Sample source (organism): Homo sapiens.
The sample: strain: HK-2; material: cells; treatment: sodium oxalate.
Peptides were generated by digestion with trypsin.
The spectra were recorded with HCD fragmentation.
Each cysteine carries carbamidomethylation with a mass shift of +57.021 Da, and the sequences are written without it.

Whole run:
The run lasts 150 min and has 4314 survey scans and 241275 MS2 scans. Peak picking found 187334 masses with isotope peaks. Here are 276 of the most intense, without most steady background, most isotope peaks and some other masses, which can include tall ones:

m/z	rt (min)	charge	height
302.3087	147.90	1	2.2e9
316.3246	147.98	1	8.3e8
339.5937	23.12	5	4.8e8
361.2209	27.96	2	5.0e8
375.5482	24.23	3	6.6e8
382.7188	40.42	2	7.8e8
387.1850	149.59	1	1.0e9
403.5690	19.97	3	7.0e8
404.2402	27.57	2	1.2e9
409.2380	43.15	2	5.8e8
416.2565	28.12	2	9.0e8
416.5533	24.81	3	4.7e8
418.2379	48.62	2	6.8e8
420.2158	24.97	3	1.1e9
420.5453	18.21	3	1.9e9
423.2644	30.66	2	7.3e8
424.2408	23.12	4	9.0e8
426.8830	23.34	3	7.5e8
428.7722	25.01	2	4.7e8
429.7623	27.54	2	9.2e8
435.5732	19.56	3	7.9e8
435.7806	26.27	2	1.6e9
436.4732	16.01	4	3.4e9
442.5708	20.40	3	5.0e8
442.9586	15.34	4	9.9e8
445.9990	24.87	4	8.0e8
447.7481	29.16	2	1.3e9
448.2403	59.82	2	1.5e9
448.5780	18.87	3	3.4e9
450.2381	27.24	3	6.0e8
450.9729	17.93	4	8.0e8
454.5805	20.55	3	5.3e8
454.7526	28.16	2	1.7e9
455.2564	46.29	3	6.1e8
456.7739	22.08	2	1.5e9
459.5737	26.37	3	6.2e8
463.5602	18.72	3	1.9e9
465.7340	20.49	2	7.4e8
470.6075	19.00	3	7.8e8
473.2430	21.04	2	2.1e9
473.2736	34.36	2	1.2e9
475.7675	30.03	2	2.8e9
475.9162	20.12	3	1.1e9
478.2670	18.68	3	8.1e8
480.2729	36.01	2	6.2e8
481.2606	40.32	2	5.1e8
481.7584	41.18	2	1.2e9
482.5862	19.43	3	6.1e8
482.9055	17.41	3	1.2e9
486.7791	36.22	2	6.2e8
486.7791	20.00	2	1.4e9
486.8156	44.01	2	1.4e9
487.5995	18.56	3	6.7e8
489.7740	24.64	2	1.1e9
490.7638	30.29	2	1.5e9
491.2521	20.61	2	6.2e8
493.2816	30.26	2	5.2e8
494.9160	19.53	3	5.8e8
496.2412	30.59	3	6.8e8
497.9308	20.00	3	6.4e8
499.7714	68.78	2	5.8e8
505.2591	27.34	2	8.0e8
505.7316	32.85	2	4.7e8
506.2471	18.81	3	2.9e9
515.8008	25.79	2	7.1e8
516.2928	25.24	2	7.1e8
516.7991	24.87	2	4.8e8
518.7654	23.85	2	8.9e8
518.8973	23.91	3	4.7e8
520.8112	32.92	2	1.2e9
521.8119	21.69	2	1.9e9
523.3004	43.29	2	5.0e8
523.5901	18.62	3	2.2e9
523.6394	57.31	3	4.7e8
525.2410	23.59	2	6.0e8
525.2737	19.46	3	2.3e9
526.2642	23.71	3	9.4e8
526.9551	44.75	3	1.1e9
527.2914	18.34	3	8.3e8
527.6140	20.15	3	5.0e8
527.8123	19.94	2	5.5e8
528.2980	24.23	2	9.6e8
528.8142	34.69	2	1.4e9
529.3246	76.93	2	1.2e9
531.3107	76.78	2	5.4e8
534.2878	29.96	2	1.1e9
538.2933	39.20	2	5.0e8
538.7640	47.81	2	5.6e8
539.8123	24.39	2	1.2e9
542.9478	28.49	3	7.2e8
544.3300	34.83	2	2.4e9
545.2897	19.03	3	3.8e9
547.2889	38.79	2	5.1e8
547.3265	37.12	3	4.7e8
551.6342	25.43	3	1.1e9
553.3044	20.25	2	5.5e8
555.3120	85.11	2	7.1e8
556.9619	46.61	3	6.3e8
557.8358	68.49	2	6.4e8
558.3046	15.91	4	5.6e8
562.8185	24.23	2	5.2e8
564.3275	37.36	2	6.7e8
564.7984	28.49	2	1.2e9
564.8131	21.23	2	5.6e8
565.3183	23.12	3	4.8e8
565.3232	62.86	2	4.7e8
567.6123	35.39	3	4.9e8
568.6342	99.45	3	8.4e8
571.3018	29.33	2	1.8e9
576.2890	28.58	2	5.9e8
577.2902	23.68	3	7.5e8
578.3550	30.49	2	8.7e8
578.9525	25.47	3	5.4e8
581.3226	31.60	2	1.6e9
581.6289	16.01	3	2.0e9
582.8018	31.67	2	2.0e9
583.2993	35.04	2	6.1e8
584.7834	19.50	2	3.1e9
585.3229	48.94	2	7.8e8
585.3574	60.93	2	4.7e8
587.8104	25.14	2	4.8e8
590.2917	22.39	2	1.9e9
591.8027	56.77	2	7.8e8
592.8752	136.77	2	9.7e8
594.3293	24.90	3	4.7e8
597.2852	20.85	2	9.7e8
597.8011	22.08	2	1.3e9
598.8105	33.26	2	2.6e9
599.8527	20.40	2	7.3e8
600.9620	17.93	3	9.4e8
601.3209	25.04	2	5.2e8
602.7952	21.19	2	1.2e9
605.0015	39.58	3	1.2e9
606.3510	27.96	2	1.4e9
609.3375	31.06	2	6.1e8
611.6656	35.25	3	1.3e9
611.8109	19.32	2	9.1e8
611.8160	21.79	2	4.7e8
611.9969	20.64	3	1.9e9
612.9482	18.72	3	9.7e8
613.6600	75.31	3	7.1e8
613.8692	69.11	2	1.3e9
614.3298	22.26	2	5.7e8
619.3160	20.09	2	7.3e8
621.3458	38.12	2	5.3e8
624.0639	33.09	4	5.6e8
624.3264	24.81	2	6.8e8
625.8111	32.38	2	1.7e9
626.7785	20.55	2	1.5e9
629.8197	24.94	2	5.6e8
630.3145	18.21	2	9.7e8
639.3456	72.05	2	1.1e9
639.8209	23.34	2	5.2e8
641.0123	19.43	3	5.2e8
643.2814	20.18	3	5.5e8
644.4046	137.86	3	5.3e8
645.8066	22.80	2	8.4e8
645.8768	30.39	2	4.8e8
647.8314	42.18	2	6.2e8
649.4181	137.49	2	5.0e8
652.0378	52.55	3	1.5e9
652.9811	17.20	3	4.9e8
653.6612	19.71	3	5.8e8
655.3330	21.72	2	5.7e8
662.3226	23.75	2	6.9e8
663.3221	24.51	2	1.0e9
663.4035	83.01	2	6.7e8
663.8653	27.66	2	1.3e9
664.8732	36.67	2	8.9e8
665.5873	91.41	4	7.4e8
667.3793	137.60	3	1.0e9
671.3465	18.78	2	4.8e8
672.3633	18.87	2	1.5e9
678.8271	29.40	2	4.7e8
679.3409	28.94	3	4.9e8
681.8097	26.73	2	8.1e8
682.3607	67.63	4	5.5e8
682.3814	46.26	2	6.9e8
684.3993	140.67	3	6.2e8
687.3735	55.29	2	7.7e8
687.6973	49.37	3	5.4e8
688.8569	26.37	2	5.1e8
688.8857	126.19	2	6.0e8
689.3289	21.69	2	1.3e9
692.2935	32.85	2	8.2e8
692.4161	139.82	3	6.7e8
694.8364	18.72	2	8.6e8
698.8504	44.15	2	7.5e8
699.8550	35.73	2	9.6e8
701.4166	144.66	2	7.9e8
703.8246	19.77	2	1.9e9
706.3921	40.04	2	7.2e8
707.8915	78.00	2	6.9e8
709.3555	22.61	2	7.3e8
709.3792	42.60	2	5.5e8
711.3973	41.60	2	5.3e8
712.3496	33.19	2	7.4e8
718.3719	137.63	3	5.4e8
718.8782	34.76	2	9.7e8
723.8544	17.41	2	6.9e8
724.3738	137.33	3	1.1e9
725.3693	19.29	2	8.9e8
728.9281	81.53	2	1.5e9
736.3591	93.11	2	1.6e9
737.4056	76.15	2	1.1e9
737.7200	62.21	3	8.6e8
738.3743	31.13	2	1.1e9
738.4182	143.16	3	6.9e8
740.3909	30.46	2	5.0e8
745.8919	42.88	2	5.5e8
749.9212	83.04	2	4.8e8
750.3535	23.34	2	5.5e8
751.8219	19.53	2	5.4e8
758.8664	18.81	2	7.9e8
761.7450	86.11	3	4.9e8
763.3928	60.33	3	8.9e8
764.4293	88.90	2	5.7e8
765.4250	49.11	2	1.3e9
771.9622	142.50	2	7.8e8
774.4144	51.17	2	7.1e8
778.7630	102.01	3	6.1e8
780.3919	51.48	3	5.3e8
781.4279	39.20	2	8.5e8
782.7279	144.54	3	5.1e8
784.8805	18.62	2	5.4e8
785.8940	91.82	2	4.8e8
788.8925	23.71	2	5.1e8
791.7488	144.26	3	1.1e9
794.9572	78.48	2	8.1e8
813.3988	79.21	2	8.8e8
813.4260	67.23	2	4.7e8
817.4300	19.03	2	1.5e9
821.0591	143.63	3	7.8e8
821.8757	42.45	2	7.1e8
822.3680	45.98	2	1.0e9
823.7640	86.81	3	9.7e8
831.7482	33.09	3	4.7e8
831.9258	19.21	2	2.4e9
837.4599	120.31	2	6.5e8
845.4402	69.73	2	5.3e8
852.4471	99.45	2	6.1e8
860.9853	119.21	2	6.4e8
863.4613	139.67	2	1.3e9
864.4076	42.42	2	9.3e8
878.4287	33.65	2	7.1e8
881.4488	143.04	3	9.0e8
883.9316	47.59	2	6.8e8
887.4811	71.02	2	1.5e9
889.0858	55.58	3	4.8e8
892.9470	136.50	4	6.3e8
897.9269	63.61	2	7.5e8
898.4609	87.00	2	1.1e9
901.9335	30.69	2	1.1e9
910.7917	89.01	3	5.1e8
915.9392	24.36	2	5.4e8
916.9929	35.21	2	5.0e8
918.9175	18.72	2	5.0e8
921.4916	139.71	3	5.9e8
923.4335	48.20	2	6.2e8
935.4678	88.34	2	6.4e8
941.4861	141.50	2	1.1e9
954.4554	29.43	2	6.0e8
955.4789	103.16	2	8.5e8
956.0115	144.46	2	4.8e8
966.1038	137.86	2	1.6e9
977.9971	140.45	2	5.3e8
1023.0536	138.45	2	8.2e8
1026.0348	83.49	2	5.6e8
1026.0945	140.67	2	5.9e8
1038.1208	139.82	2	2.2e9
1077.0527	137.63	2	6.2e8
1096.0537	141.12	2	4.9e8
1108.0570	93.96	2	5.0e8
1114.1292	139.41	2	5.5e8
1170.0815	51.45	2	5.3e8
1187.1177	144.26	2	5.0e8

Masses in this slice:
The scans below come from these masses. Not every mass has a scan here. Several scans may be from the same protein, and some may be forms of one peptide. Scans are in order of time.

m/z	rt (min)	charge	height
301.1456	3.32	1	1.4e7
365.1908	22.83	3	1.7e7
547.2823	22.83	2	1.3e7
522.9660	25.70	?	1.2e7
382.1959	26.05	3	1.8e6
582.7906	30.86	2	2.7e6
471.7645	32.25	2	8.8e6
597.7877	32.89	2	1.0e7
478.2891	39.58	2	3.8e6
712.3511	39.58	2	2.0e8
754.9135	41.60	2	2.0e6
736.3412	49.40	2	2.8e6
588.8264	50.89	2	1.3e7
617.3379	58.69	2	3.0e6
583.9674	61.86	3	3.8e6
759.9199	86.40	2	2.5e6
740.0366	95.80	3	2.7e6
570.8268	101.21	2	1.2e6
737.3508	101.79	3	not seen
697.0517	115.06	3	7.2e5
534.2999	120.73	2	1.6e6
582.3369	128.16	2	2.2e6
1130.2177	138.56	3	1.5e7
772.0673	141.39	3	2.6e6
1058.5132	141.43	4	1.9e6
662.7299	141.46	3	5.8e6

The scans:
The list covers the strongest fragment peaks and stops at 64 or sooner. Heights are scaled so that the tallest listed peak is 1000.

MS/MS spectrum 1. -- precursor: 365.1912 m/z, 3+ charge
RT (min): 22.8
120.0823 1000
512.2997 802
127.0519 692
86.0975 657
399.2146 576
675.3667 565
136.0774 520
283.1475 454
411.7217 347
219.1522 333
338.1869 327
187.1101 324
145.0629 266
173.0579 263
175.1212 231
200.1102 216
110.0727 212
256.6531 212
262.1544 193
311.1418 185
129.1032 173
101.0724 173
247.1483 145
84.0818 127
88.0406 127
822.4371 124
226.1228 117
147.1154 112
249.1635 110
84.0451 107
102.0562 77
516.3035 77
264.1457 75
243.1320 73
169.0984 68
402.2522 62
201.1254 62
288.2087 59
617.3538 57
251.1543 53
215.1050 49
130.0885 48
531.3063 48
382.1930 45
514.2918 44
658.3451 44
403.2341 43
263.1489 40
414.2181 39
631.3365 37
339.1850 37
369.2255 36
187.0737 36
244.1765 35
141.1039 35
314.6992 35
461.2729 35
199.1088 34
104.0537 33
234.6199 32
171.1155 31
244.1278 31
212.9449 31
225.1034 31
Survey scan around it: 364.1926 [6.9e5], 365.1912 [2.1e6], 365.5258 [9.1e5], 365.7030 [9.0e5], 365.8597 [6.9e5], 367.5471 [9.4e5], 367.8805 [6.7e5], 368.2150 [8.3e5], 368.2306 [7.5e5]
Marked peaks: 175.1212 -> y1 +R, 262.1544 -> y2 +S, 399.2146 -> y3 +H, 200.1102 -> y3(2+), 512.2997 -> y4 +L, 256.6531 -> y4(2+), 675.3667 -> y5 +Y, 338.1869 -> y5(2+), 822.4371 -> y6 +F, 411.7217 -> y6(2+), 173.0579 -> b2 +GD, 658.3451 -> y5-17, 145.0629 -> a2, 187.1101 -> int. DV-28, 215.1050 -> int. DV, 219.1522 -> int. VF-28, 225.1034 -> int. HS, 247.1483 -> int. VF, 251.1543 -> int. LH, 283.1475 -> int. FY-28, 311.1418 -> int. FY, 414.2181 -> int. YLH, 86.0975 -> imm L/I, 88.0406 -> imm D, 110.0727 -> imm H, 120.0823 -> imm F, 136.0774 -> imm Y
Ranking: {"GDVFYLHSR": "99%"}

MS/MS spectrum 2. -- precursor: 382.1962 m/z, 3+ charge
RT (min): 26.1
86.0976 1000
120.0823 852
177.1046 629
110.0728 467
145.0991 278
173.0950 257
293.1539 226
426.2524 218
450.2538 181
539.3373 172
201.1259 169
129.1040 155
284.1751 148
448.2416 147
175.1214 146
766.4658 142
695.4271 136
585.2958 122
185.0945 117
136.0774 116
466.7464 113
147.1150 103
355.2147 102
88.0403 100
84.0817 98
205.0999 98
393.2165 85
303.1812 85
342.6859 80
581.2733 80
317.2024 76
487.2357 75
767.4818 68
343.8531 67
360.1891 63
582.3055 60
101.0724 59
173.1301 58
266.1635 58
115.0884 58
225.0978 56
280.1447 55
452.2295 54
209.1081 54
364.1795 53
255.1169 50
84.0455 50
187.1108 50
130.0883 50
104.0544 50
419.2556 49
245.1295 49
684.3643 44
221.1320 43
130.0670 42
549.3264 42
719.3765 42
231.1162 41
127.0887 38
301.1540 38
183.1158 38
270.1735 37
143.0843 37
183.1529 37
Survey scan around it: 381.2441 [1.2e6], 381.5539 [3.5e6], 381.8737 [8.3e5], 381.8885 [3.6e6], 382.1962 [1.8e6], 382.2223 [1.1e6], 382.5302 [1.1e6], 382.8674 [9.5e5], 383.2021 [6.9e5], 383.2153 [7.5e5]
Marked peaks: 175.1214 -> y1 +R, 317.2024 -> y3 +AA, 448.2416 -> y4 +M, 585.2958 -> y5 +H, 293.1539 -> y5(2+), 684.3643 -> y6 +V, 342.6859 -> y6(2+), 393.2165 -> y7(2+) +T, 466.7464 -> y8(2+) +F, 343.8531 -> y9(3+) +P, 88.0403 -> a1, 185.0945 -> a2, 582.3055 -> int. PFTVH, 104.0544 -> imm M, 110.0728 -> imm H, 120.0823 -> imm F
Ranking: {"DPFTVHMAAR": "80%"}

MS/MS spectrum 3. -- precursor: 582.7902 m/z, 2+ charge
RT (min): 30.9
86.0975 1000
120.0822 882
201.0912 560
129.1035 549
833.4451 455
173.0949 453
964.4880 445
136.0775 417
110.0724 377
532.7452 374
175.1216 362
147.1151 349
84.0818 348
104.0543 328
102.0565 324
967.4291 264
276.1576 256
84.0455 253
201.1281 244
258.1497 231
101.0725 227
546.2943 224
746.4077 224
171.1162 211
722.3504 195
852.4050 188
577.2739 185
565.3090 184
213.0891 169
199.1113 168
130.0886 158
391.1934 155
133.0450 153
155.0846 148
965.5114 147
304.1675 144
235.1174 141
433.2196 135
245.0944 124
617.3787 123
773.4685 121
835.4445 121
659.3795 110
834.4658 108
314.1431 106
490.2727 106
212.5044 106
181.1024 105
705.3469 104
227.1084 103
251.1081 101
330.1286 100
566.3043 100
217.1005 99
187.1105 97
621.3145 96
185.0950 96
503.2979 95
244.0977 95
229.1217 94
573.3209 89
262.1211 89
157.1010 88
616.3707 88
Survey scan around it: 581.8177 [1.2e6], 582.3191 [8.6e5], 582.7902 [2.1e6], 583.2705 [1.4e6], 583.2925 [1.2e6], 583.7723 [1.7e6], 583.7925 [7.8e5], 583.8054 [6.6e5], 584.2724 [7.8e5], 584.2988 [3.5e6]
Marked peaks: 175.1216 -> y1 +R, 304.1675 -> y2 +E, 546.2943 -> y4 +LE, 659.3795 -> y5 +I, 746.4077 -> y6 +S, 833.4451 -> y7 +S, 964.4880 -> y8 +M, 201.0912 -> b2 +AE, 173.0949 -> a2, 84.0455 -> imm E-18, 86.0975 -> imm L/I, 102.0565 -> imm E, 104.0543 -> imm M
Ranking: {"AEMSSILEER": "99%"}

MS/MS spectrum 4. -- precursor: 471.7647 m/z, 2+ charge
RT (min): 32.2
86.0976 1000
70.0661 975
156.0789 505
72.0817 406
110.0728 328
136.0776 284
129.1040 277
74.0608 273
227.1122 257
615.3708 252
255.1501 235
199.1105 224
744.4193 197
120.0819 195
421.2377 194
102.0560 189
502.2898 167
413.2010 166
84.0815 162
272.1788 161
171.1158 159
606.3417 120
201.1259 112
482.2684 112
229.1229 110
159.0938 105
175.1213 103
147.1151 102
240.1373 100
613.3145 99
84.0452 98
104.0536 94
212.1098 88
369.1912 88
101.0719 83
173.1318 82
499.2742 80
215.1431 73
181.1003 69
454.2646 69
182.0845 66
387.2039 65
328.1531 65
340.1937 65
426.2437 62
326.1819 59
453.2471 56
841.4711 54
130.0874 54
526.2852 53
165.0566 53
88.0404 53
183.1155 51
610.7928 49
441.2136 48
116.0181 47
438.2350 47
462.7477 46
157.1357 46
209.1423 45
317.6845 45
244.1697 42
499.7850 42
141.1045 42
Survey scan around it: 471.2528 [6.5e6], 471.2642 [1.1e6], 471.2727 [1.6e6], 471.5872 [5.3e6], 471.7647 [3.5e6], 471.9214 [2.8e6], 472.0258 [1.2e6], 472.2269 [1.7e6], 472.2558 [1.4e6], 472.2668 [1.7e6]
Marked peaks: 175.1213 -> y1 +R, 272.1788 -> y2 +P, 502.2898 -> y4 +MV, 615.3708 -> y5 +L, 744.4193 -> y6 +E, 841.4711 -> y7 +P, 421.2377 -> y7(2+), 199.1105 -> b2 +TP, 328.1531 -> b3 +E, 255.1501 -> y2-17, 181.1003 -> b2-18, 74.0608 -> a1, 171.1158 -> a2, 340.1937 -> int. PEL, 70.0661 -> imm P, 72.0817 -> imm V, 84.0452 -> imm E-18, 86.0976 -> imm L/I, 102.0560 -> imm E, 104.0536 -> imm M
Ranking: {"TPELMVPR": "98%"}

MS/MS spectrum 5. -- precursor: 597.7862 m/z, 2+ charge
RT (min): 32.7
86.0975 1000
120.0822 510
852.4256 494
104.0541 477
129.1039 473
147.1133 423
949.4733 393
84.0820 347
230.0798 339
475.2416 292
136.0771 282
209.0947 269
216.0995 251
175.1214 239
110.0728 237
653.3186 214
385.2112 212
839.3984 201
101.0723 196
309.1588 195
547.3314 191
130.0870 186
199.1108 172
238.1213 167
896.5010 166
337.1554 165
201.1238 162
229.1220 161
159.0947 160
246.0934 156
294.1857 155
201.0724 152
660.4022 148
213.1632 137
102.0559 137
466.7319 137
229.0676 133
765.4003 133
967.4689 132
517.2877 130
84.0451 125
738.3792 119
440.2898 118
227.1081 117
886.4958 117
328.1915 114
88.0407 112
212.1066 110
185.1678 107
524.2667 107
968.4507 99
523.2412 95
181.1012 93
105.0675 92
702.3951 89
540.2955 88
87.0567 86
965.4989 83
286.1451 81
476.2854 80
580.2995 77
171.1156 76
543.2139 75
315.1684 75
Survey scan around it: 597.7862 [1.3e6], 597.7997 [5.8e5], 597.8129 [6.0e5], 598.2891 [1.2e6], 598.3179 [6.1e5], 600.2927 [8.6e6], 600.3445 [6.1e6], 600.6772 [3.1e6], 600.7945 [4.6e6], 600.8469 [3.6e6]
Marked peaks: 147.1133 -> y1 +K, 294.1857 -> y2 +F, 738.3792 -> y6, 852.4256 -> y7 +N, 949.4733 -> y8 +P, 475.2416 -> y8(2+), 246.0934 -> b2 +MN, 129.1039 -> y1-18, 130.0870 -> y1-17, 466.7319 -> y8-17(2+), 229.0676 -> b2-17, 543.2139 -> int. PNTDD, 84.0820 -> imm K-17, 86.0975 -> imm L/I, 87.0567 -> imm N, 88.0407 -> imm D, 104.0541 -> imm M, 120.0822 -> imm F
Ranking: {"MNPNTDDLFK": "99%"}

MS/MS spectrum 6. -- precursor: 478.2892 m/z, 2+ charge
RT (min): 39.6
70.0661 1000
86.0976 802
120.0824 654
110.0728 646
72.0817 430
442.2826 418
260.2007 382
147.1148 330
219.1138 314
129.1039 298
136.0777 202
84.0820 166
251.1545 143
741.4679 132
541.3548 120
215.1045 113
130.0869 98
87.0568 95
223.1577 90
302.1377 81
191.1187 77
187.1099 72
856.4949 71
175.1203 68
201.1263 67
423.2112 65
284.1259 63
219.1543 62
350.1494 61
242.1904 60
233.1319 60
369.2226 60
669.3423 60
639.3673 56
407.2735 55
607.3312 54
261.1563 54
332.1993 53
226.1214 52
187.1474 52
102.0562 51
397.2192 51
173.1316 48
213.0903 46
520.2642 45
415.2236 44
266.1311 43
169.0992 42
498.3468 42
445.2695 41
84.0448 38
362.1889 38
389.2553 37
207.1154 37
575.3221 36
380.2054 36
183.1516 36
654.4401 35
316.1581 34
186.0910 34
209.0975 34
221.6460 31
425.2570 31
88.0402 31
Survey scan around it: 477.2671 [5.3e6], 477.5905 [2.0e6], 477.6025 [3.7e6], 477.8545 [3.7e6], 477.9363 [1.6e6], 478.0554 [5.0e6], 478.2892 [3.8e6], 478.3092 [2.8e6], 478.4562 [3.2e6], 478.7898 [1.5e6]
Marked peaks: 175.1203 -> y1 +R, 442.2826 -> y4 +PIG, 221.6460 -> y4(2+), 541.3548 -> y5 +V, 654.4401 -> y6 +L, 741.4679 -> y7 +S, 856.4949 -> y8 +D, 215.1045 -> b2 +VD, 302.1377 -> b3 +S, 415.2236 -> b4 +L, 425.2570 -> y4-17, 284.1259 -> b3-18, 397.2192 -> b4-18, 187.1099 -> a2, 173.1316 -> int. SL-28, 201.1263 -> int. SL, 70.0661 -> imm P, 72.0817 -> imm V, 86.0976 -> imm L/I, 88.0402 -> imm D
Ranking: {"VDSLVPIGR": "99%"}

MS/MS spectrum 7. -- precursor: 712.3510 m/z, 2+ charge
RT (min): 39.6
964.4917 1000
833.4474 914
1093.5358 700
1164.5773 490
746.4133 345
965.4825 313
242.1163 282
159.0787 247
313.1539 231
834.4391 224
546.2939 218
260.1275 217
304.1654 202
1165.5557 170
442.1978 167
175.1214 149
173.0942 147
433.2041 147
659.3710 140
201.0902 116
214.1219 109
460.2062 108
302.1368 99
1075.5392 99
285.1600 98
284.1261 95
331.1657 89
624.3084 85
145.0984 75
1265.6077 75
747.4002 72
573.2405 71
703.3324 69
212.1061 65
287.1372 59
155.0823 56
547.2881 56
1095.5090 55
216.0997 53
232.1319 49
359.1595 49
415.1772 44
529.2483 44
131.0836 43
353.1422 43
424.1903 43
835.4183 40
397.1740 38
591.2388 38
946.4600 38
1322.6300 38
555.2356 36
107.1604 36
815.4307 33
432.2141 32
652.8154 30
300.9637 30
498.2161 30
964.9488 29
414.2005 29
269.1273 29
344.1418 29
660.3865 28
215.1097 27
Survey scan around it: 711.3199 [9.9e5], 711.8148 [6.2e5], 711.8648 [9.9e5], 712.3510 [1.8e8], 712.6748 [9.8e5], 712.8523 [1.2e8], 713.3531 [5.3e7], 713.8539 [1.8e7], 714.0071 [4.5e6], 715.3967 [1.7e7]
Relative to scan 3, the neutral mass is about 259.12 Da heavier. The peaks in common include scan 3's y1, y2, y4, y5, y6, y7 and y8. Shifted by that mass: that scan's b2 to 460.2062 (b5 here).
Marked peaks: 175.1214 -> y1 +R, 304.1654 -> y2 +E, 433.2041 -> y3 +E, 546.2939 -> y4 +L, 659.3710 -> y5 +I, 746.4133 -> y6 +S, 833.4474 -> y7 +S, 964.4917 -> y8 +M, 1093.5358 -> y9 +E, 1164.5773 -> y10 +A, 1265.6077 -> y11 +T, 1322.6300 -> y12 +G, 159.0787 -> b2 +TG, 260.1275 -> b3 +T, 331.1657 -> b4 +A, 460.2062 -> b5 +E, 287.1372 -> y2-17, 815.4307 -> y7-18, 624.3084 -> y11-18(2+), 652.8154 -> y12-18(2+), 242.1163 -> b3-18, 313.1539 -> b4-18, 442.1978 -> b5-18, 573.2405 -> b6-18, 131.0836 -> a2, 232.1319 -> a3, 432.2141 -> a5, 145.0984 -> int. TA-28, 155.0823 -> int. TA-18, 173.0942 -> int. TA, 201.0902 -> int. AE, 284.1261 -> int. TAE-18, 302.1368 -> int. TAE, 359.1595 -> int. GTAE
Ranking: {"TGTAEMSSILEER": "99%"}

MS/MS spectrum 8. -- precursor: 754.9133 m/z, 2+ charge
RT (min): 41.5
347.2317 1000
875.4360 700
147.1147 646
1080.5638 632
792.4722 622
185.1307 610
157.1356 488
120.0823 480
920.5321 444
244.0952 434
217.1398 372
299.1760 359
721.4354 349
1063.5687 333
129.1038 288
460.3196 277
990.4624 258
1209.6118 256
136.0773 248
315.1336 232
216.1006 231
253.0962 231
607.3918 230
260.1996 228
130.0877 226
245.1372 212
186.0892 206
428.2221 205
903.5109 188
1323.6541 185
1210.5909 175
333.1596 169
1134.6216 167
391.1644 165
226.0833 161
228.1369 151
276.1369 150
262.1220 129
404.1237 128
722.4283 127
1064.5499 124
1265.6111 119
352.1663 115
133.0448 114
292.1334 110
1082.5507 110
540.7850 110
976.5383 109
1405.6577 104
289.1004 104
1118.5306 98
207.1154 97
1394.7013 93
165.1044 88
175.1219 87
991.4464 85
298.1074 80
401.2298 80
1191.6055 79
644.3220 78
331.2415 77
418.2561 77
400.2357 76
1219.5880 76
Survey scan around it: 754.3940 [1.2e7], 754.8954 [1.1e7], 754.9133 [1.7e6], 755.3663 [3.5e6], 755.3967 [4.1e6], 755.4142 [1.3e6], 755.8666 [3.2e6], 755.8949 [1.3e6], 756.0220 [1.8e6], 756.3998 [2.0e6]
Marked peaks: 147.1147 -> y1 +K, 260.1996 -> y2 +L, 331.2415 -> y3 +A, 976.5383 -> y9, 1063.5687 -> y10 +S, 1134.6216 -> y11 +A, 228.1369 -> b3 +LGG, 129.1038 -> y1-18, 130.0877 -> y1-17, 120.0823 -> imm F
Ranking: {"LGGFASTQDTTVALK": "90%"}

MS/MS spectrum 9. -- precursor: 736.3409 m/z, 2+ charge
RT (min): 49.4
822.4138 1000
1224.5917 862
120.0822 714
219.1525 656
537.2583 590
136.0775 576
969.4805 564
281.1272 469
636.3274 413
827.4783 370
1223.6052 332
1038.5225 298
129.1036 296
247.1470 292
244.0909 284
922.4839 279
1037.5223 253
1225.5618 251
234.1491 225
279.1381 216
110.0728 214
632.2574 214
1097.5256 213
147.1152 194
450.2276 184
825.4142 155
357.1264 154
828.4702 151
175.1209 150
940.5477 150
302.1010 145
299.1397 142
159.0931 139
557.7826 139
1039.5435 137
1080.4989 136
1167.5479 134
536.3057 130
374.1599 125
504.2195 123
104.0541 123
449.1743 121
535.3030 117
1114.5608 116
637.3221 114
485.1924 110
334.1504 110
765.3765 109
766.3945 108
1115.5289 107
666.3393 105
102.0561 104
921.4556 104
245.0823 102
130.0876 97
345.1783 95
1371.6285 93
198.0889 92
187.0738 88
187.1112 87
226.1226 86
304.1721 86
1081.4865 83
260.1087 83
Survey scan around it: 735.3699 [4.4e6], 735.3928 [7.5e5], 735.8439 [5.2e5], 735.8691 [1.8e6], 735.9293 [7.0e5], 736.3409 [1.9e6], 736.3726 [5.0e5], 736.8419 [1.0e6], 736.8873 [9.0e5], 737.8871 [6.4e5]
Marked peaks: 147.1152 -> y1 +K, 234.1491 -> y2 +S, 450.2276 -> y4 +SE, 537.2583 -> y5 +S, 636.3274 -> y6 +V, 822.4138 -> y7 +W, 969.4805 -> y8 +F, 1097.5256 -> y9 +Q, 187.0738 -> b2 +EG, 244.0909 -> b3 +G, 129.1036 -> y1-18, 130.0876 -> y1-17, 345.1783 -> y3-18, 1080.4989 -> y9-17, 357.1264 -> b4-18, 485.1924 -> b5-18, 632.2574 -> b6-18, 102.0561 -> a1, 104.0541 -> imm M, 120.0822 -> imm F, 159.0931 -> imm W
Ranking: {"EGGMQFWVSSESK": "99%"}

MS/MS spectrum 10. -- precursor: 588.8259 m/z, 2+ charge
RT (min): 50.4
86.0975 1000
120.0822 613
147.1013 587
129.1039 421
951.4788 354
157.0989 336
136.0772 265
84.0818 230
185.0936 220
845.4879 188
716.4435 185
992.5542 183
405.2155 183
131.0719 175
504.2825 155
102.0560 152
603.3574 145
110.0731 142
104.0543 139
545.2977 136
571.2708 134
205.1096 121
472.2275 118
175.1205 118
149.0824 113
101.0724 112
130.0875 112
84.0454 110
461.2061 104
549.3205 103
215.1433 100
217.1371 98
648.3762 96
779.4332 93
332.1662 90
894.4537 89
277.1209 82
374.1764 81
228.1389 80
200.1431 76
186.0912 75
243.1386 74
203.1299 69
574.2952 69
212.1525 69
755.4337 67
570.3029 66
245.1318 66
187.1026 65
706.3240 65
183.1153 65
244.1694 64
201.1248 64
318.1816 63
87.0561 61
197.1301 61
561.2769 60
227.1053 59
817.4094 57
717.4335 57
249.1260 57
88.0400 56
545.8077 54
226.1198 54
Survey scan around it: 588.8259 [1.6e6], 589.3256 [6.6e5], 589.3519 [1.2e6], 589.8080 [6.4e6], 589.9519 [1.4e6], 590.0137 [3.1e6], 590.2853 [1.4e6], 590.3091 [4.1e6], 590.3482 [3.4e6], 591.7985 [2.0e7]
Marked peaks: 318.1816 -> y3 +GNK, 405.2155 -> y4 +S, 504.2825 -> y5 +V, 603.3574 -> y6 +V, 716.4435 -> y7 +L, 845.4879 -> y8 +E, 992.5542 -> y9 +F, 545.2977 -> y10(2+) +P, 185.0936 -> b2 +SP, 332.1662 -> b3 +F, 461.2061 -> b4 +E, 574.2952 -> b5 +L, 129.1039 -> y1-18, 130.0875 -> y1-17, 157.0989 -> a2, 215.1433 -> int. EL-28, 217.1371 -> int. PF-28, 243.1386 -> int. EL, 245.1318 -> int. PF, 249.1260 -> int. FE-28, 277.1209 -> int. FE, 374.1764 -> int. PFE, 84.0454 -> imm E-18, 84.0818 -> imm K-17, 86.0975 -> imm L/I, 87.0561 -> imm N, 102.0560 -> imm E, 120.0822 -> imm F
Ranking: {"SPFELVVSGNK": "99%"}

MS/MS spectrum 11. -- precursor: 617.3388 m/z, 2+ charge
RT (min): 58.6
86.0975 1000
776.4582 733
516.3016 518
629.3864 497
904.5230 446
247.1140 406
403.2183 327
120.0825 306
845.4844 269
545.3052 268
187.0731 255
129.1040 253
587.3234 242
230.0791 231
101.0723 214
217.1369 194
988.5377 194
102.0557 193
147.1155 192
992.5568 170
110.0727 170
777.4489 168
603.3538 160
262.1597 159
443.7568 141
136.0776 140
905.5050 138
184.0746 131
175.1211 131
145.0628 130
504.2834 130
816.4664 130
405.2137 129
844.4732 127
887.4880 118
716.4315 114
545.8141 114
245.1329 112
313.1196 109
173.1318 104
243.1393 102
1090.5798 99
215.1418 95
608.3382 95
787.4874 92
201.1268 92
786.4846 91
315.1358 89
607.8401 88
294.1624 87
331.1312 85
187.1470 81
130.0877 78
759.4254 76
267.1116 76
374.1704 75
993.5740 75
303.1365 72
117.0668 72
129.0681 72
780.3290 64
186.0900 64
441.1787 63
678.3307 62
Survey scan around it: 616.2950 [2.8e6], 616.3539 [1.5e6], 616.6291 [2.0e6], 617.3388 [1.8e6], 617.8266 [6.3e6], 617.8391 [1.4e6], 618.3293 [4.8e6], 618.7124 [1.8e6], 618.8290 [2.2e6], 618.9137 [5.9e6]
Compared with scan 10, this peptide measures about 57.03 Da heavier. Shared peaks include that scan's y4, y5, y6, y7, y8, y9 and y10(2+).
Marked peaks: 147.1155 -> y1 +K, 405.2137 -> y4 +SGN, 504.2834 -> y5 +V, 603.3538 -> y6 +V, 716.4315 -> y7 +L, 845.4844 -> y8 +E, 992.5568 -> y9 +F, 545.3052 -> y10(2+) +P, 145.0628 -> b2 +GS, 129.1040 -> y1-18, 130.0877 -> y1-17, 117.0668 -> a2, 86.0975 -> imm L/I, 102.0557 -> imm E, 120.0825 -> imm F
Ranking: {"GSPFELVVSGNK": "99%"}

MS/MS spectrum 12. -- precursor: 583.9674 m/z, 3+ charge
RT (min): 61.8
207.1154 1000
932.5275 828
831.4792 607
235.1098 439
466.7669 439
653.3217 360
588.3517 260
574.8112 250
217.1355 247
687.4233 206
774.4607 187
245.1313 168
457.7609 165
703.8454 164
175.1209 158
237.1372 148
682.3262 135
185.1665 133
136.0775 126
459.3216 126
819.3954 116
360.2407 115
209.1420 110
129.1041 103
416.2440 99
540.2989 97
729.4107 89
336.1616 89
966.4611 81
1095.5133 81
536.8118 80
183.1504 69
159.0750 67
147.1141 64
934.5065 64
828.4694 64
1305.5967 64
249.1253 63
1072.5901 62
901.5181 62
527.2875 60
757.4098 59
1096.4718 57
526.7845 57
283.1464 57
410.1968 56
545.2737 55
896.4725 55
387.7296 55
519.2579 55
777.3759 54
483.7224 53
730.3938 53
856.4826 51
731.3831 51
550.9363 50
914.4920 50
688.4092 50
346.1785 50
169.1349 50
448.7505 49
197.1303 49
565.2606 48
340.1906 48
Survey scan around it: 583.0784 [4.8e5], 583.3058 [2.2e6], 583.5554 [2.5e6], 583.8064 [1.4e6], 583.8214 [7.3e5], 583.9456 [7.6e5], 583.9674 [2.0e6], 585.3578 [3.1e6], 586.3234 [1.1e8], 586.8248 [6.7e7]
Marked peaks: 175.1209 -> y1 +R, 519.2579 -> y4 +ENT, 682.3262 -> y5 +Y, 819.3954 -> y6 +H, 410.1968 -> y6(2+), 966.4611 -> y7 +F, 483.7224 -> y7(2+), 1095.5133 -> y8 +E, 653.3217 -> y10(2+) +PI, 703.8454 -> y11(2+) +T, 777.3759 -> y12(2+) +F, 197.1303 -> b2 +VP, 169.1349 -> a2, 136.0775 -> imm Y
Ranking: {"VPFTPIEFHYENTR": "99%"}

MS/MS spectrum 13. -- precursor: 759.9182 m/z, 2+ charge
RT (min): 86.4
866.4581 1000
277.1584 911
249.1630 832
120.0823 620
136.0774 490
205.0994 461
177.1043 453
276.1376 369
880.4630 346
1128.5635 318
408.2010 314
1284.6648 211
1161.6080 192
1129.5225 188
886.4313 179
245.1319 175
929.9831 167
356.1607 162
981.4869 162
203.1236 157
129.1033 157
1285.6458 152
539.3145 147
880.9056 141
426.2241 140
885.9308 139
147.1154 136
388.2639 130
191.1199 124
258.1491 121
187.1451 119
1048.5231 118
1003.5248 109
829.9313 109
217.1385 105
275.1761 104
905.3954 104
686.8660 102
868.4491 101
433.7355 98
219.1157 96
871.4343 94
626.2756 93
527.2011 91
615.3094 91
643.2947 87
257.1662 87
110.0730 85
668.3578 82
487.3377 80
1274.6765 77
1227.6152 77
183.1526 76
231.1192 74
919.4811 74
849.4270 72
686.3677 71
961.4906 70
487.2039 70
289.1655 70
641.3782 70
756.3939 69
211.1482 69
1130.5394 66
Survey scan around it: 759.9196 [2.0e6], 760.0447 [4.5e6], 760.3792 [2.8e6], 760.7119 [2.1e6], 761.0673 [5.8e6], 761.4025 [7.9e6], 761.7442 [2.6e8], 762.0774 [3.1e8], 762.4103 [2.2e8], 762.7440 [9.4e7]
Marked peaks: 147.1154 -> y1 +K, 388.2639 -> y3 +QL, 919.4811 -> y8, 1048.5231 -> y9 +E, 1161.6080 -> y10 +L, 1274.6765 -> y11 +I, 686.3677 -> y12(2+) +P, 245.1319 -> b2 +FP, 129.1033 -> y1-18, 871.4343 -> b8-18, 217.1385 -> a2, 120.0823 -> imm F, 686.8660 -> y12(2+) isotope
Ranking: {"FPILEDSSELQLK": "80%", "FPILEDSSELLQK": "5%"}
The peaks leave doubt about the order of one residue pair.

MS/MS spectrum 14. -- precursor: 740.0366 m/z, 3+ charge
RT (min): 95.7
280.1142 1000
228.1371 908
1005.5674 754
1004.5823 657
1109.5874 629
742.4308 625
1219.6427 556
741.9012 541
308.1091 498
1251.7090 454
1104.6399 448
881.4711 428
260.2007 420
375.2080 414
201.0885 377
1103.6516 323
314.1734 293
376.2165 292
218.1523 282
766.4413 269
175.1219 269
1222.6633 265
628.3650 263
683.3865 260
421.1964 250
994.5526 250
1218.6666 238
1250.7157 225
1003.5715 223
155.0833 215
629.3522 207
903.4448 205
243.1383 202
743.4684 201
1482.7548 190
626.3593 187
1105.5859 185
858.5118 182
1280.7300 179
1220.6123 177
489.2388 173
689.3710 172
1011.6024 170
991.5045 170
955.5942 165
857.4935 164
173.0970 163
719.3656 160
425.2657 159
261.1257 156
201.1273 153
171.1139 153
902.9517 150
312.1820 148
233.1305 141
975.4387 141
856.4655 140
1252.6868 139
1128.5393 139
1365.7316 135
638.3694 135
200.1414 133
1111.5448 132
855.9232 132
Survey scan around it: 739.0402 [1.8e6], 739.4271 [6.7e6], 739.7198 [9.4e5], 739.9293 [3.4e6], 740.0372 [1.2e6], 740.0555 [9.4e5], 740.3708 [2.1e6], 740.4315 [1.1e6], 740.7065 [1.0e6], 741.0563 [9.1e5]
Marked peaks: 175.1219 -> y1 +R, 312.1820 -> y2 +H, 425.2657 -> y3 +L, 638.3694 -> y5 +NV, 766.4413 -> y6 +Q, 881.4711 -> y7 +D, 994.5526 -> y8 +I, 1109.5874 -> y9 +D, 1222.6633 -> y10 +I, 741.9012 -> y12(2+) +PY, 308.1091 -> b2 +CF, 421.1964 -> b3 +L, 375.2080 -> y6-17(2+), 280.1142 -> a2, 314.1734 -> int. LEA, 489.2388 -> int. DPYI
Ranking: {"CFLEADPYIDIDQNVLHR": "99%"}

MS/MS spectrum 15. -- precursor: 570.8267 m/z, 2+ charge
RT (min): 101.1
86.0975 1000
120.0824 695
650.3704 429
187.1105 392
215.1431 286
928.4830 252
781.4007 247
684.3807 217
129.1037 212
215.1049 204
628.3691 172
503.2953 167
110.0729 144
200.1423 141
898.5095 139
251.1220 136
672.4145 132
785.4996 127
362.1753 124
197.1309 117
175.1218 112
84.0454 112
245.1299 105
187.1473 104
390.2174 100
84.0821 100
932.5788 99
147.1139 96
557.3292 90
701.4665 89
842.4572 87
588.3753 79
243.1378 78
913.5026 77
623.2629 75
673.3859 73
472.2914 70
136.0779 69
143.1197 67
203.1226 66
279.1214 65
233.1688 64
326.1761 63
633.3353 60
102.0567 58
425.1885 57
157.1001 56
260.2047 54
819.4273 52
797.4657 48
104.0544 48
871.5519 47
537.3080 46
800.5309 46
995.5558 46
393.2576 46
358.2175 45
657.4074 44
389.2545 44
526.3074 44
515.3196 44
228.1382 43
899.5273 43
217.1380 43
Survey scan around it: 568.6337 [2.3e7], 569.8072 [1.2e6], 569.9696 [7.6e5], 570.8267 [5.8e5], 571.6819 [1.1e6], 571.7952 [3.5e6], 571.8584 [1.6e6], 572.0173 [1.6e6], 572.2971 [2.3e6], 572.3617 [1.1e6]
Marked peaks: 147.1139 -> y1 +K, 260.2047 -> y2 +L, 537.3080 -> y4 +NY, 684.3807 -> y5 +F, 797.4657 -> y6 +I, 898.5095 -> y7 +T, 243.1378 -> b2 +EI, 129.1037 -> y1-18, 326.1761 -> b3-18, 102.0567 -> a1, 215.1431 -> a2, 425.1885 -> int. FNY, 84.0454 -> imm E-18, 84.0821 -> imm K-17, 86.0975 -> imm L/I, 120.0824 -> imm F, 136.0779 -> imm Y
Ranking: {"EITIFNYLK": "85%"}

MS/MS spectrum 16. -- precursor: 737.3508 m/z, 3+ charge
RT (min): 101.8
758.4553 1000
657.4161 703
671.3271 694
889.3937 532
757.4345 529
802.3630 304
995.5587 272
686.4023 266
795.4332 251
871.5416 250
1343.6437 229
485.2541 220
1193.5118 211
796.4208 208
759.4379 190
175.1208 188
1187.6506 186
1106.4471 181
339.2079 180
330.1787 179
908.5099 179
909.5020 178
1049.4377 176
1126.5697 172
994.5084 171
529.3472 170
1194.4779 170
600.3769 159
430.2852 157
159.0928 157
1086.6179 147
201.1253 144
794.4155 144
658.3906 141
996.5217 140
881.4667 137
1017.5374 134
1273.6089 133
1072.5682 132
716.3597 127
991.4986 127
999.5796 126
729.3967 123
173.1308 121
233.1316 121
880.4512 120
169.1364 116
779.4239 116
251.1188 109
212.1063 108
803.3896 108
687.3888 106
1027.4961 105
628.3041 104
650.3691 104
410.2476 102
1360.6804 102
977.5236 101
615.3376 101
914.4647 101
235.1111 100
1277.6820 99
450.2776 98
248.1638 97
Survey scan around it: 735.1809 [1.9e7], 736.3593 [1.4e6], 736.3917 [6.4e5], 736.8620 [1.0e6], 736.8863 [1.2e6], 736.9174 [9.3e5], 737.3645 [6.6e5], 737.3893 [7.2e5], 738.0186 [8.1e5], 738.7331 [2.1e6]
Marked peaks: 175.1208 -> y1 +R, 485.2541 -> y3 +YF, 671.3271 -> y5 +GE, 802.3630 -> y6 +M, 889.3937 -> y7 +S, 1049.4377 -> y8 +C, 1106.4471 -> y9 +G, 410.2476 -> b4, 686.4023 -> b6 +YL, 757.4345 -> b7 +A, 1017.5374 -> b9 +PY, 339.2079 -> int. PLQ
Ranking: {"APLQYLAPYSGCSMGEYFR": "99%"}

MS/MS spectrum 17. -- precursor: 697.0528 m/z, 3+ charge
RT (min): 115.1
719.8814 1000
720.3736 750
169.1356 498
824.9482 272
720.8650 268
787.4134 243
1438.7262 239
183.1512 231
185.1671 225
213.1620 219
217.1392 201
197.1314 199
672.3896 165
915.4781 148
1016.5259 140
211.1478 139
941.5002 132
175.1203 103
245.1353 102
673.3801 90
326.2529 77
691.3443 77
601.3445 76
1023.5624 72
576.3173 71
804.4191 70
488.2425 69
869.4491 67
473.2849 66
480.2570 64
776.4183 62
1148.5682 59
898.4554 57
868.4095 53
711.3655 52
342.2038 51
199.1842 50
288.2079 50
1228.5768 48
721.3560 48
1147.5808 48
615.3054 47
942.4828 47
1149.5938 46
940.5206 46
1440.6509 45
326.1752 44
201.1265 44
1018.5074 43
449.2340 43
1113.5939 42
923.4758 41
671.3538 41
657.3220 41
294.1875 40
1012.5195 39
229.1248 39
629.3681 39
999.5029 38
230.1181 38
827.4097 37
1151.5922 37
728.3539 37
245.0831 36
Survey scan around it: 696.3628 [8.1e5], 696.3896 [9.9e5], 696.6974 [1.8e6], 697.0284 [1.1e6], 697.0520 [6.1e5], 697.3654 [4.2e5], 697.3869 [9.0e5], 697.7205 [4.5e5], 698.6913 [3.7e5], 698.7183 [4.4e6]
Marked peaks: 175.1203 -> y1 +R, 576.3173 -> y5, 691.3443 -> y6 +D, 804.4191 -> y7 +L, 941.5002 -> y8 +H, 1012.5195 -> y9 +A, 1113.5939 -> y10 +T, 1228.5768 -> y11 +D, 671.3538 -> y12(2+) +L, 1438.7262 -> y13 +P, 719.8814 -> y13(2+), 776.4183 -> y14(2+) +I, 824.9482 -> y15(2+) +P, 245.1353 -> b2 +IM, 787.4134 -> y7-17, 923.4758 -> y8-18, 711.3655 -> y13-17(2+), 217.1392 -> a2, 326.1752 -> int. PLD, 342.2038 -> int. LDL
Ranking: {"IMPVPIPLDTAHLDLSSNR": "99%"}

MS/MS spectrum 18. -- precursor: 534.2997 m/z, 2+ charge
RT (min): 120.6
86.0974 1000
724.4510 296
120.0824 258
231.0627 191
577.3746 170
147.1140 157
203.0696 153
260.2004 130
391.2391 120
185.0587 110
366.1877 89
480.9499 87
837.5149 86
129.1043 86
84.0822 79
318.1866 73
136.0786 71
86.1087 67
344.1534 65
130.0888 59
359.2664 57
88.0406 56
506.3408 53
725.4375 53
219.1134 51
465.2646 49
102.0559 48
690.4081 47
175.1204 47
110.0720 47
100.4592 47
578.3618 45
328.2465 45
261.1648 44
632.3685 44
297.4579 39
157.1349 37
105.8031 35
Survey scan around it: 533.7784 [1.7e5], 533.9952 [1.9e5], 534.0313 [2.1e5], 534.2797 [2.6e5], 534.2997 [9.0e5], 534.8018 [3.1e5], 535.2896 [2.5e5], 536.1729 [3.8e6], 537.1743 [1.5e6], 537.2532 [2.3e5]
Marked peaks: 147.1140 -> y1 +K, 260.2004 -> y2 +I, 359.2664 -> y3 +V, 506.3408 -> y4 +F, 577.3746 -> y5 +A, 724.4510 -> y6 +F, 837.5149 -> y7 +L, 231.0627 -> b2 +DD, 344.1534 -> b3 +L, 129.1043 -> y1-18, 130.0888 -> y1-17, 88.0406 -> a1, 203.0696 -> a2, 219.1134 -> int. FA, 84.0822 -> imm K-17, 86.0974 -> imm L/I, 120.0824 -> imm F
Ranking: {"DDLFAFVIK": "99%"}

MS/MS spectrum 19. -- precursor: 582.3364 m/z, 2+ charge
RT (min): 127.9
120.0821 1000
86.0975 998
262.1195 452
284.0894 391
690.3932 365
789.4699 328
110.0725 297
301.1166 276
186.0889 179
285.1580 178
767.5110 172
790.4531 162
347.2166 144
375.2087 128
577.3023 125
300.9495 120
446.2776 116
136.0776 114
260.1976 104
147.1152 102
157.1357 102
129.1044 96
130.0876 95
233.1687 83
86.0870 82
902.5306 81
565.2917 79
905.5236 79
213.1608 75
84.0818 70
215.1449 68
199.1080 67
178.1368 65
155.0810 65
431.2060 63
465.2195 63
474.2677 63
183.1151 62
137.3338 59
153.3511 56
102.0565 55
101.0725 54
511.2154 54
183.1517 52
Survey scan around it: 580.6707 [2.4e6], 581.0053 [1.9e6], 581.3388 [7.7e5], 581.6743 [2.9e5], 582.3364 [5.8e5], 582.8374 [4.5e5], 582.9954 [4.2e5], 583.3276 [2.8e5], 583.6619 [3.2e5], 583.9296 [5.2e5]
Marked peaks: 147.1152 -> y1 +K, 260.1976 -> y2 +L, 577.3023 -> y5 +MDA, 690.3932 -> y6 +I, 902.5306 -> y8 +LV, 262.1195 -> b3 +GGF, 375.2087 -> b4 +L, 474.2677 -> b5 +V, 129.1044 -> y1-18, 130.0876 -> y1-17, 446.2776 -> a5, 213.1608 -> int. LV, 84.0818 -> imm K-17, 86.0975 -> imm L/I, 120.0821 -> imm F
Ranking: {"GGFLVIMDALK": "99%"}

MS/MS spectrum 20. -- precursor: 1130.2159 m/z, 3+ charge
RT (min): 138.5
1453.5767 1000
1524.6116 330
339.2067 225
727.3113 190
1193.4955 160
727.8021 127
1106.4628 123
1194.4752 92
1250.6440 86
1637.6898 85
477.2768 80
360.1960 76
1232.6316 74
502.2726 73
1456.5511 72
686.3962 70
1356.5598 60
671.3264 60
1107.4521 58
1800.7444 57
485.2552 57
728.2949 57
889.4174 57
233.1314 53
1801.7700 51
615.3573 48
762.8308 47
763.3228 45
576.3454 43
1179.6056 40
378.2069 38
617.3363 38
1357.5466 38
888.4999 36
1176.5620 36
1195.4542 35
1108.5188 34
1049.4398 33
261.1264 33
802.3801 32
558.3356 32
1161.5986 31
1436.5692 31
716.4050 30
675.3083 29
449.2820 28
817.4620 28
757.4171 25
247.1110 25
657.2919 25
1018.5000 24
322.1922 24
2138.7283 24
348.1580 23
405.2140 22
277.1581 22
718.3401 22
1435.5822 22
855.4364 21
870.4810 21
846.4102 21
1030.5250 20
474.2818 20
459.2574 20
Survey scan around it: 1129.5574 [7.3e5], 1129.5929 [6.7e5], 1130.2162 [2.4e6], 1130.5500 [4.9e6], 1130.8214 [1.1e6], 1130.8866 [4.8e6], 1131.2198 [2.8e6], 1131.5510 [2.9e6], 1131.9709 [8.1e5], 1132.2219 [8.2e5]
Relative to scan 16, this peptide measures about 1178.60 Da heavier. Recurring here: that scan's y3, y5, y6, y8 and y9.
Marked peaks: 322.1922 -> y2 +FR, 485.2552 -> y3 +Y, 671.3264 -> y5 +GE, 802.3801 -> y6 +M, 1049.4398 -> y8 +CS, 1106.4628 -> y9 +G, 1193.4955 -> y10 +S, 1356.5598 -> y11 +Y, 1453.5767 -> y12 +P, 727.3113 -> y12(2+), 1524.6116 -> y13 +A, 762.8308 -> y13(2+), 1637.6898 -> y14 +L, 1800.7444 -> y15 +Y, 378.2069 -> b3 +YTI, 477.2768 -> b4 +V, 576.3454 -> b5 +V, 1179.6056 -> b12, 1250.6440 -> b13 +A, 1435.5822 -> y12-18, 1436.5692 -> y12-17, 247.1110 -> b2-18, 360.1960 -> b3-18, 459.2574 -> b4-18, 558.3356 -> b5-18, 716.4050 -> b7-18, 817.4620 -> b8-18, 888.4999 -> b9-18, 1161.5986 -> b12-18, 1232.6316 -> b13-18, 449.2820 -> a4, 233.1314 -> int. PY-28, 261.1264 -> int. PY, 277.1581 -> int. YL, 339.2067 -> int. PLQ, 348.1580 -> int. PYS, 502.2726 -> int. PLQY, 615.3573 -> int. PLQYL, 686.3962 -> int. PLQYLA
Ranking: {"YTIVVSATASDAAPLQYLAPYSGCSMGEYFR": "90%"}

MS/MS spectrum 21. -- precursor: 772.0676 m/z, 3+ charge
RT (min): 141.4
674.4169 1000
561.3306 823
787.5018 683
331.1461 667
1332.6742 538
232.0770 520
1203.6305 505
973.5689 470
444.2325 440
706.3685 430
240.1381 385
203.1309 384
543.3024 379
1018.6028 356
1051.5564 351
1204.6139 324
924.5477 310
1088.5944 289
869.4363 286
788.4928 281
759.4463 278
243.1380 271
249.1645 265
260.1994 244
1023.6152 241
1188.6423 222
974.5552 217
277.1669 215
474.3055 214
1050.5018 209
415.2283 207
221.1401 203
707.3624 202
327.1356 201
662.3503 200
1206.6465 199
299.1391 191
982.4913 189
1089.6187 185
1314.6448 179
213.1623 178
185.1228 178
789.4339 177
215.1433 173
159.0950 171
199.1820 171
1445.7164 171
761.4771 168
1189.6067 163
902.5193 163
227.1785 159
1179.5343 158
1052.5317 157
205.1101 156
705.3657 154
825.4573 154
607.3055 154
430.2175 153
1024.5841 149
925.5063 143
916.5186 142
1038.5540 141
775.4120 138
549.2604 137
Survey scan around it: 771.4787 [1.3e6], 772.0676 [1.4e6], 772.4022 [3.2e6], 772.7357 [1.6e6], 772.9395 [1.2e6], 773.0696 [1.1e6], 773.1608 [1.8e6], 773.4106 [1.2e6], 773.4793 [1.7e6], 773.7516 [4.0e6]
Marked peaks: 260.1994 -> y2 +LK, 561.3306 -> y5 +SDV, 674.4169 -> y6 +I, 787.5018 -> y7 +I, 973.5689 -> y9 +GE, 1088.5944 -> y10 +D, 1203.6305 -> y11 +D, 1332.6742 -> y12 +E, 232.0770 -> b2 +AC, 331.1461 -> b3 +V, 444.2325 -> b4 +I, 543.3024 -> b5 +V, 706.3685 -> b6 +Y, 869.4363 -> b7 +Y, 1314.6448 -> y12-18, 199.1820 -> int. II-28, 213.1623 -> int. VI, 215.1433 -> int. IE-28, 227.1785 -> int. II, 243.1380 -> int. IE, 327.1356 -> int. YY
Ranking: {"ACVIVYYIEDDGEIISDVLK": "99%"}

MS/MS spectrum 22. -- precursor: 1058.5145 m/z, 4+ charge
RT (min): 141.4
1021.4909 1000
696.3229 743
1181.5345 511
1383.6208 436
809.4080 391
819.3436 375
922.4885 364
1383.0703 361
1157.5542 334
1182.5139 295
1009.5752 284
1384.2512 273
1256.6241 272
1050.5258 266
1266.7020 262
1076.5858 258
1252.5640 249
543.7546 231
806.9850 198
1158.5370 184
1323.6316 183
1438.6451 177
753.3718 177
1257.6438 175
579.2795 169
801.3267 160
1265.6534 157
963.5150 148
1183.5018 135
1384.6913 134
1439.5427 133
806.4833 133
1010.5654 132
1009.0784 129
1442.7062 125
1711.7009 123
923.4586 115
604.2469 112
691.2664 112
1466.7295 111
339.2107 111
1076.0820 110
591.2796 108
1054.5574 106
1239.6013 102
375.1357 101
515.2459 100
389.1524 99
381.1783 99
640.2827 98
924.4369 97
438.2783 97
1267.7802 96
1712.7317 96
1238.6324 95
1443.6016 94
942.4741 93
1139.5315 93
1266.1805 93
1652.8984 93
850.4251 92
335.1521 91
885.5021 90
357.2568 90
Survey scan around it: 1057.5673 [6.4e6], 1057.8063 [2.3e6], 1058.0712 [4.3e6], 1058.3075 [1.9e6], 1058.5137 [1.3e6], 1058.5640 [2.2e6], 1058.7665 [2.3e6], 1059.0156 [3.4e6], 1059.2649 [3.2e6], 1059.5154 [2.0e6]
Marked peaks: 335.1521 -> y2 +CR, 696.3229 -> y5 +PTY, 809.4080 -> y6 +L, 924.4369 -> y7 +D, 1021.4909 -> y8 +P, 1181.5345 -> y9 +C, 1252.5640 -> y10 +A, 1438.6451 -> y12 +DA, 375.1357 -> b3 +CDV, 604.2469 -> b5 +TQ, 691.2664 -> b6 +S, 819.3436 -> b7 +Q, 1157.5542 -> b11, 1256.6241 -> b12 +V, 1466.7295 -> b14 +PL, 801.3267 -> b7-18, 1139.5315 -> b11-18, 1239.6013 -> b12-17, 389.1524 -> int. CLD, 438.2783 -> int. PLGAV, 640.2827 -> int. PPADCV
Ranking: {"CDVTQSQPLGAVPLPPADCVLSTLCLDAACPDLPTYCR": "90%"}

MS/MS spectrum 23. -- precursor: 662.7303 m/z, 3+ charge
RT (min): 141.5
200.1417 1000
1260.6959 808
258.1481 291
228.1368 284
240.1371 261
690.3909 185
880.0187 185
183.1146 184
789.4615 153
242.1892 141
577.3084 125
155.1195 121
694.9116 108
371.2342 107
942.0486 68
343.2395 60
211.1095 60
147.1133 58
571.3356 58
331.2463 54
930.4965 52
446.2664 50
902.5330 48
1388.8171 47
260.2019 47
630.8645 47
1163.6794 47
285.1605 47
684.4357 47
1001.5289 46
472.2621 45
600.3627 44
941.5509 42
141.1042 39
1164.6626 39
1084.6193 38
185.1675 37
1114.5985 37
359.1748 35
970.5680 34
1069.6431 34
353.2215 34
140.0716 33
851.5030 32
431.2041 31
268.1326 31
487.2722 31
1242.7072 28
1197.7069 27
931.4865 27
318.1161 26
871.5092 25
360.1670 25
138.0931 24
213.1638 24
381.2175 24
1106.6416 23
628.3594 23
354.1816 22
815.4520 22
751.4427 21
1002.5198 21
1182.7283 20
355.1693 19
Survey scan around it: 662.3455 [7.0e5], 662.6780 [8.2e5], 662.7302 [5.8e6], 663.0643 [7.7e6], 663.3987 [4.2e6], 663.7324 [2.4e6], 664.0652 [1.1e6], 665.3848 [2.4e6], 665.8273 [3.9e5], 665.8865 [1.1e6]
Against scan 19, this peptide measures about 822.51 Da heavier. Recurring here: that scan's y1, y2, y5, y6 and y8. Moved by the same mass: that scan's b3 to 1084.6193 (b11 here), b4 to 1197.7069 (b12 here).
Marked peaks: 147.1133 -> y1 +K, 260.2019 -> y2 +L, 446.2664 -> y4 +DA, 577.3084 -> y5 +M, 690.3909 -> y6 +I, 789.4615 -> y7 +V, 902.5330 -> y8 +L, 1106.6416 -> y10 +GF, 1163.6794 -> y11 +G, 1260.6959 -> y12 +P, 630.8645 -> y12(2+), 1388.8171 -> y13 +K, 694.9116 -> y13(2+), 751.4427 -> y14(2+) +L, 851.5030 -> y16(2+) +SL, 880.0187 -> y17(2+) +G, 228.1368 -> b2 +NL, 285.1605 -> b3 +G, 1084.6193 -> b11, 1197.7069 -> b12 +L, 242.1892 -> y2-18, 1242.7072 -> y12-18, 871.5092 -> y17-17(2+), 211.1095 -> b2-17, 268.1326 -> b3-17, 354.1816 -> b4-18, 355.1693 -> b4-17, 200.1417 -> a2, 185.1675 -> int. LV-28, 213.1638 -> int. LV, 240.1371 -> int. LGS-18, 258.1481 -> int. LGS, 318.1161 -> int. MDA, 359.1748 -> int. PGGF, 371.2342 -> int. LGSL, 472.2621 -> int. PGGFL
Ranking: {"NLGSLLKPGGFLVIMDALK": "99%"}

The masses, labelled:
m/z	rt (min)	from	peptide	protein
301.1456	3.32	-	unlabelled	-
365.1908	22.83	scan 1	GDVFYLHSR	ATP5F1A
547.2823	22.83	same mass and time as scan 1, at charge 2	GDVFYLHSR	ATP5F1A
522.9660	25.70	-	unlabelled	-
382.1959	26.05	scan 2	DPFTVHMAAR (uncertain)	ATP6V1H, if the peptide is right
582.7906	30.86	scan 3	AEMSSILEER	ATP5F1A
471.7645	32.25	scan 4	TPELMVPR	RFC5
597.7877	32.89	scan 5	MNPNTDDLFK	PLS3
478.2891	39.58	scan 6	VDSLVPIGR	ATP5F1A
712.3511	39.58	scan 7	TGTAEMSSILEER	ATP5F1A
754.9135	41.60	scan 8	LGGFASTQDTTVALK	CD109
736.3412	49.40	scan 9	EGGMQFWVSSESK	CD109
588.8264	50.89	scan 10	SPFELVVSGNK	CD109
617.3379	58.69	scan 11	GSPFELVVSGNK	CD109
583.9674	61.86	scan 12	VPFTPIEFHYENTR	NXF1
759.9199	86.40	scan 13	FPILEDSSELQLK (uncertain)	CD109, if the peptide is right
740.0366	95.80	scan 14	CFLEADPYIDIDQNVLHR	CD109
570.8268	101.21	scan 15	EITIFNYLK	CD109
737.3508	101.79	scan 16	APLQYLAPYSGCSMGEYFR	ATP5F1A
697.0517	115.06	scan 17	IMPVPIPLDTAHLDLSSNR	TSKU
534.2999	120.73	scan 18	DDLFAFVIK	CLPTM1
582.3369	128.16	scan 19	GGFLVIMDALK	NNMT
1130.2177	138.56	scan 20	YTIVVSATASDAAPLQYLAPYSGCSMGEYFR	ATP5F1A
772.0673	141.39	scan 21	ACVIVYYIEDDGEIISDVLK	CD109
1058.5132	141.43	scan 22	CDVTQSQPLGAVPLPPADCVLSTLCLDAACPDLPTYCR	NNMT
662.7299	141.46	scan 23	NLGSLLKPGGFLVIMDALK	NNMT

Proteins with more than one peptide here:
- Scans 1, 3, 6, 7, 16 and 20: 6 peptides of ATP synthase F(1) complex subunit alpha, mitochondrial (ATP5F1A, P25705). These scans cover residues 46-58, 196-204, 271-301 and 339-347 of its 553 residues.
- Scans 8, 9, 10, 11, 14, 15 and 21: 7 peptides of CD109 antigen (CD109, Q6YHK3). These scans cover residues 480-491, 529-548, 767-775, 995-1012, 1118-1130 and 1175-1189 of its 1445 residues. Scan 13 may belong here too.
- Scans 19, 22 and 23: 3 peptides of Nicotinamide N-methyltransferase (NNMT, P40261). These scans cover residues 141-178 and 182-200 of its 264 residues.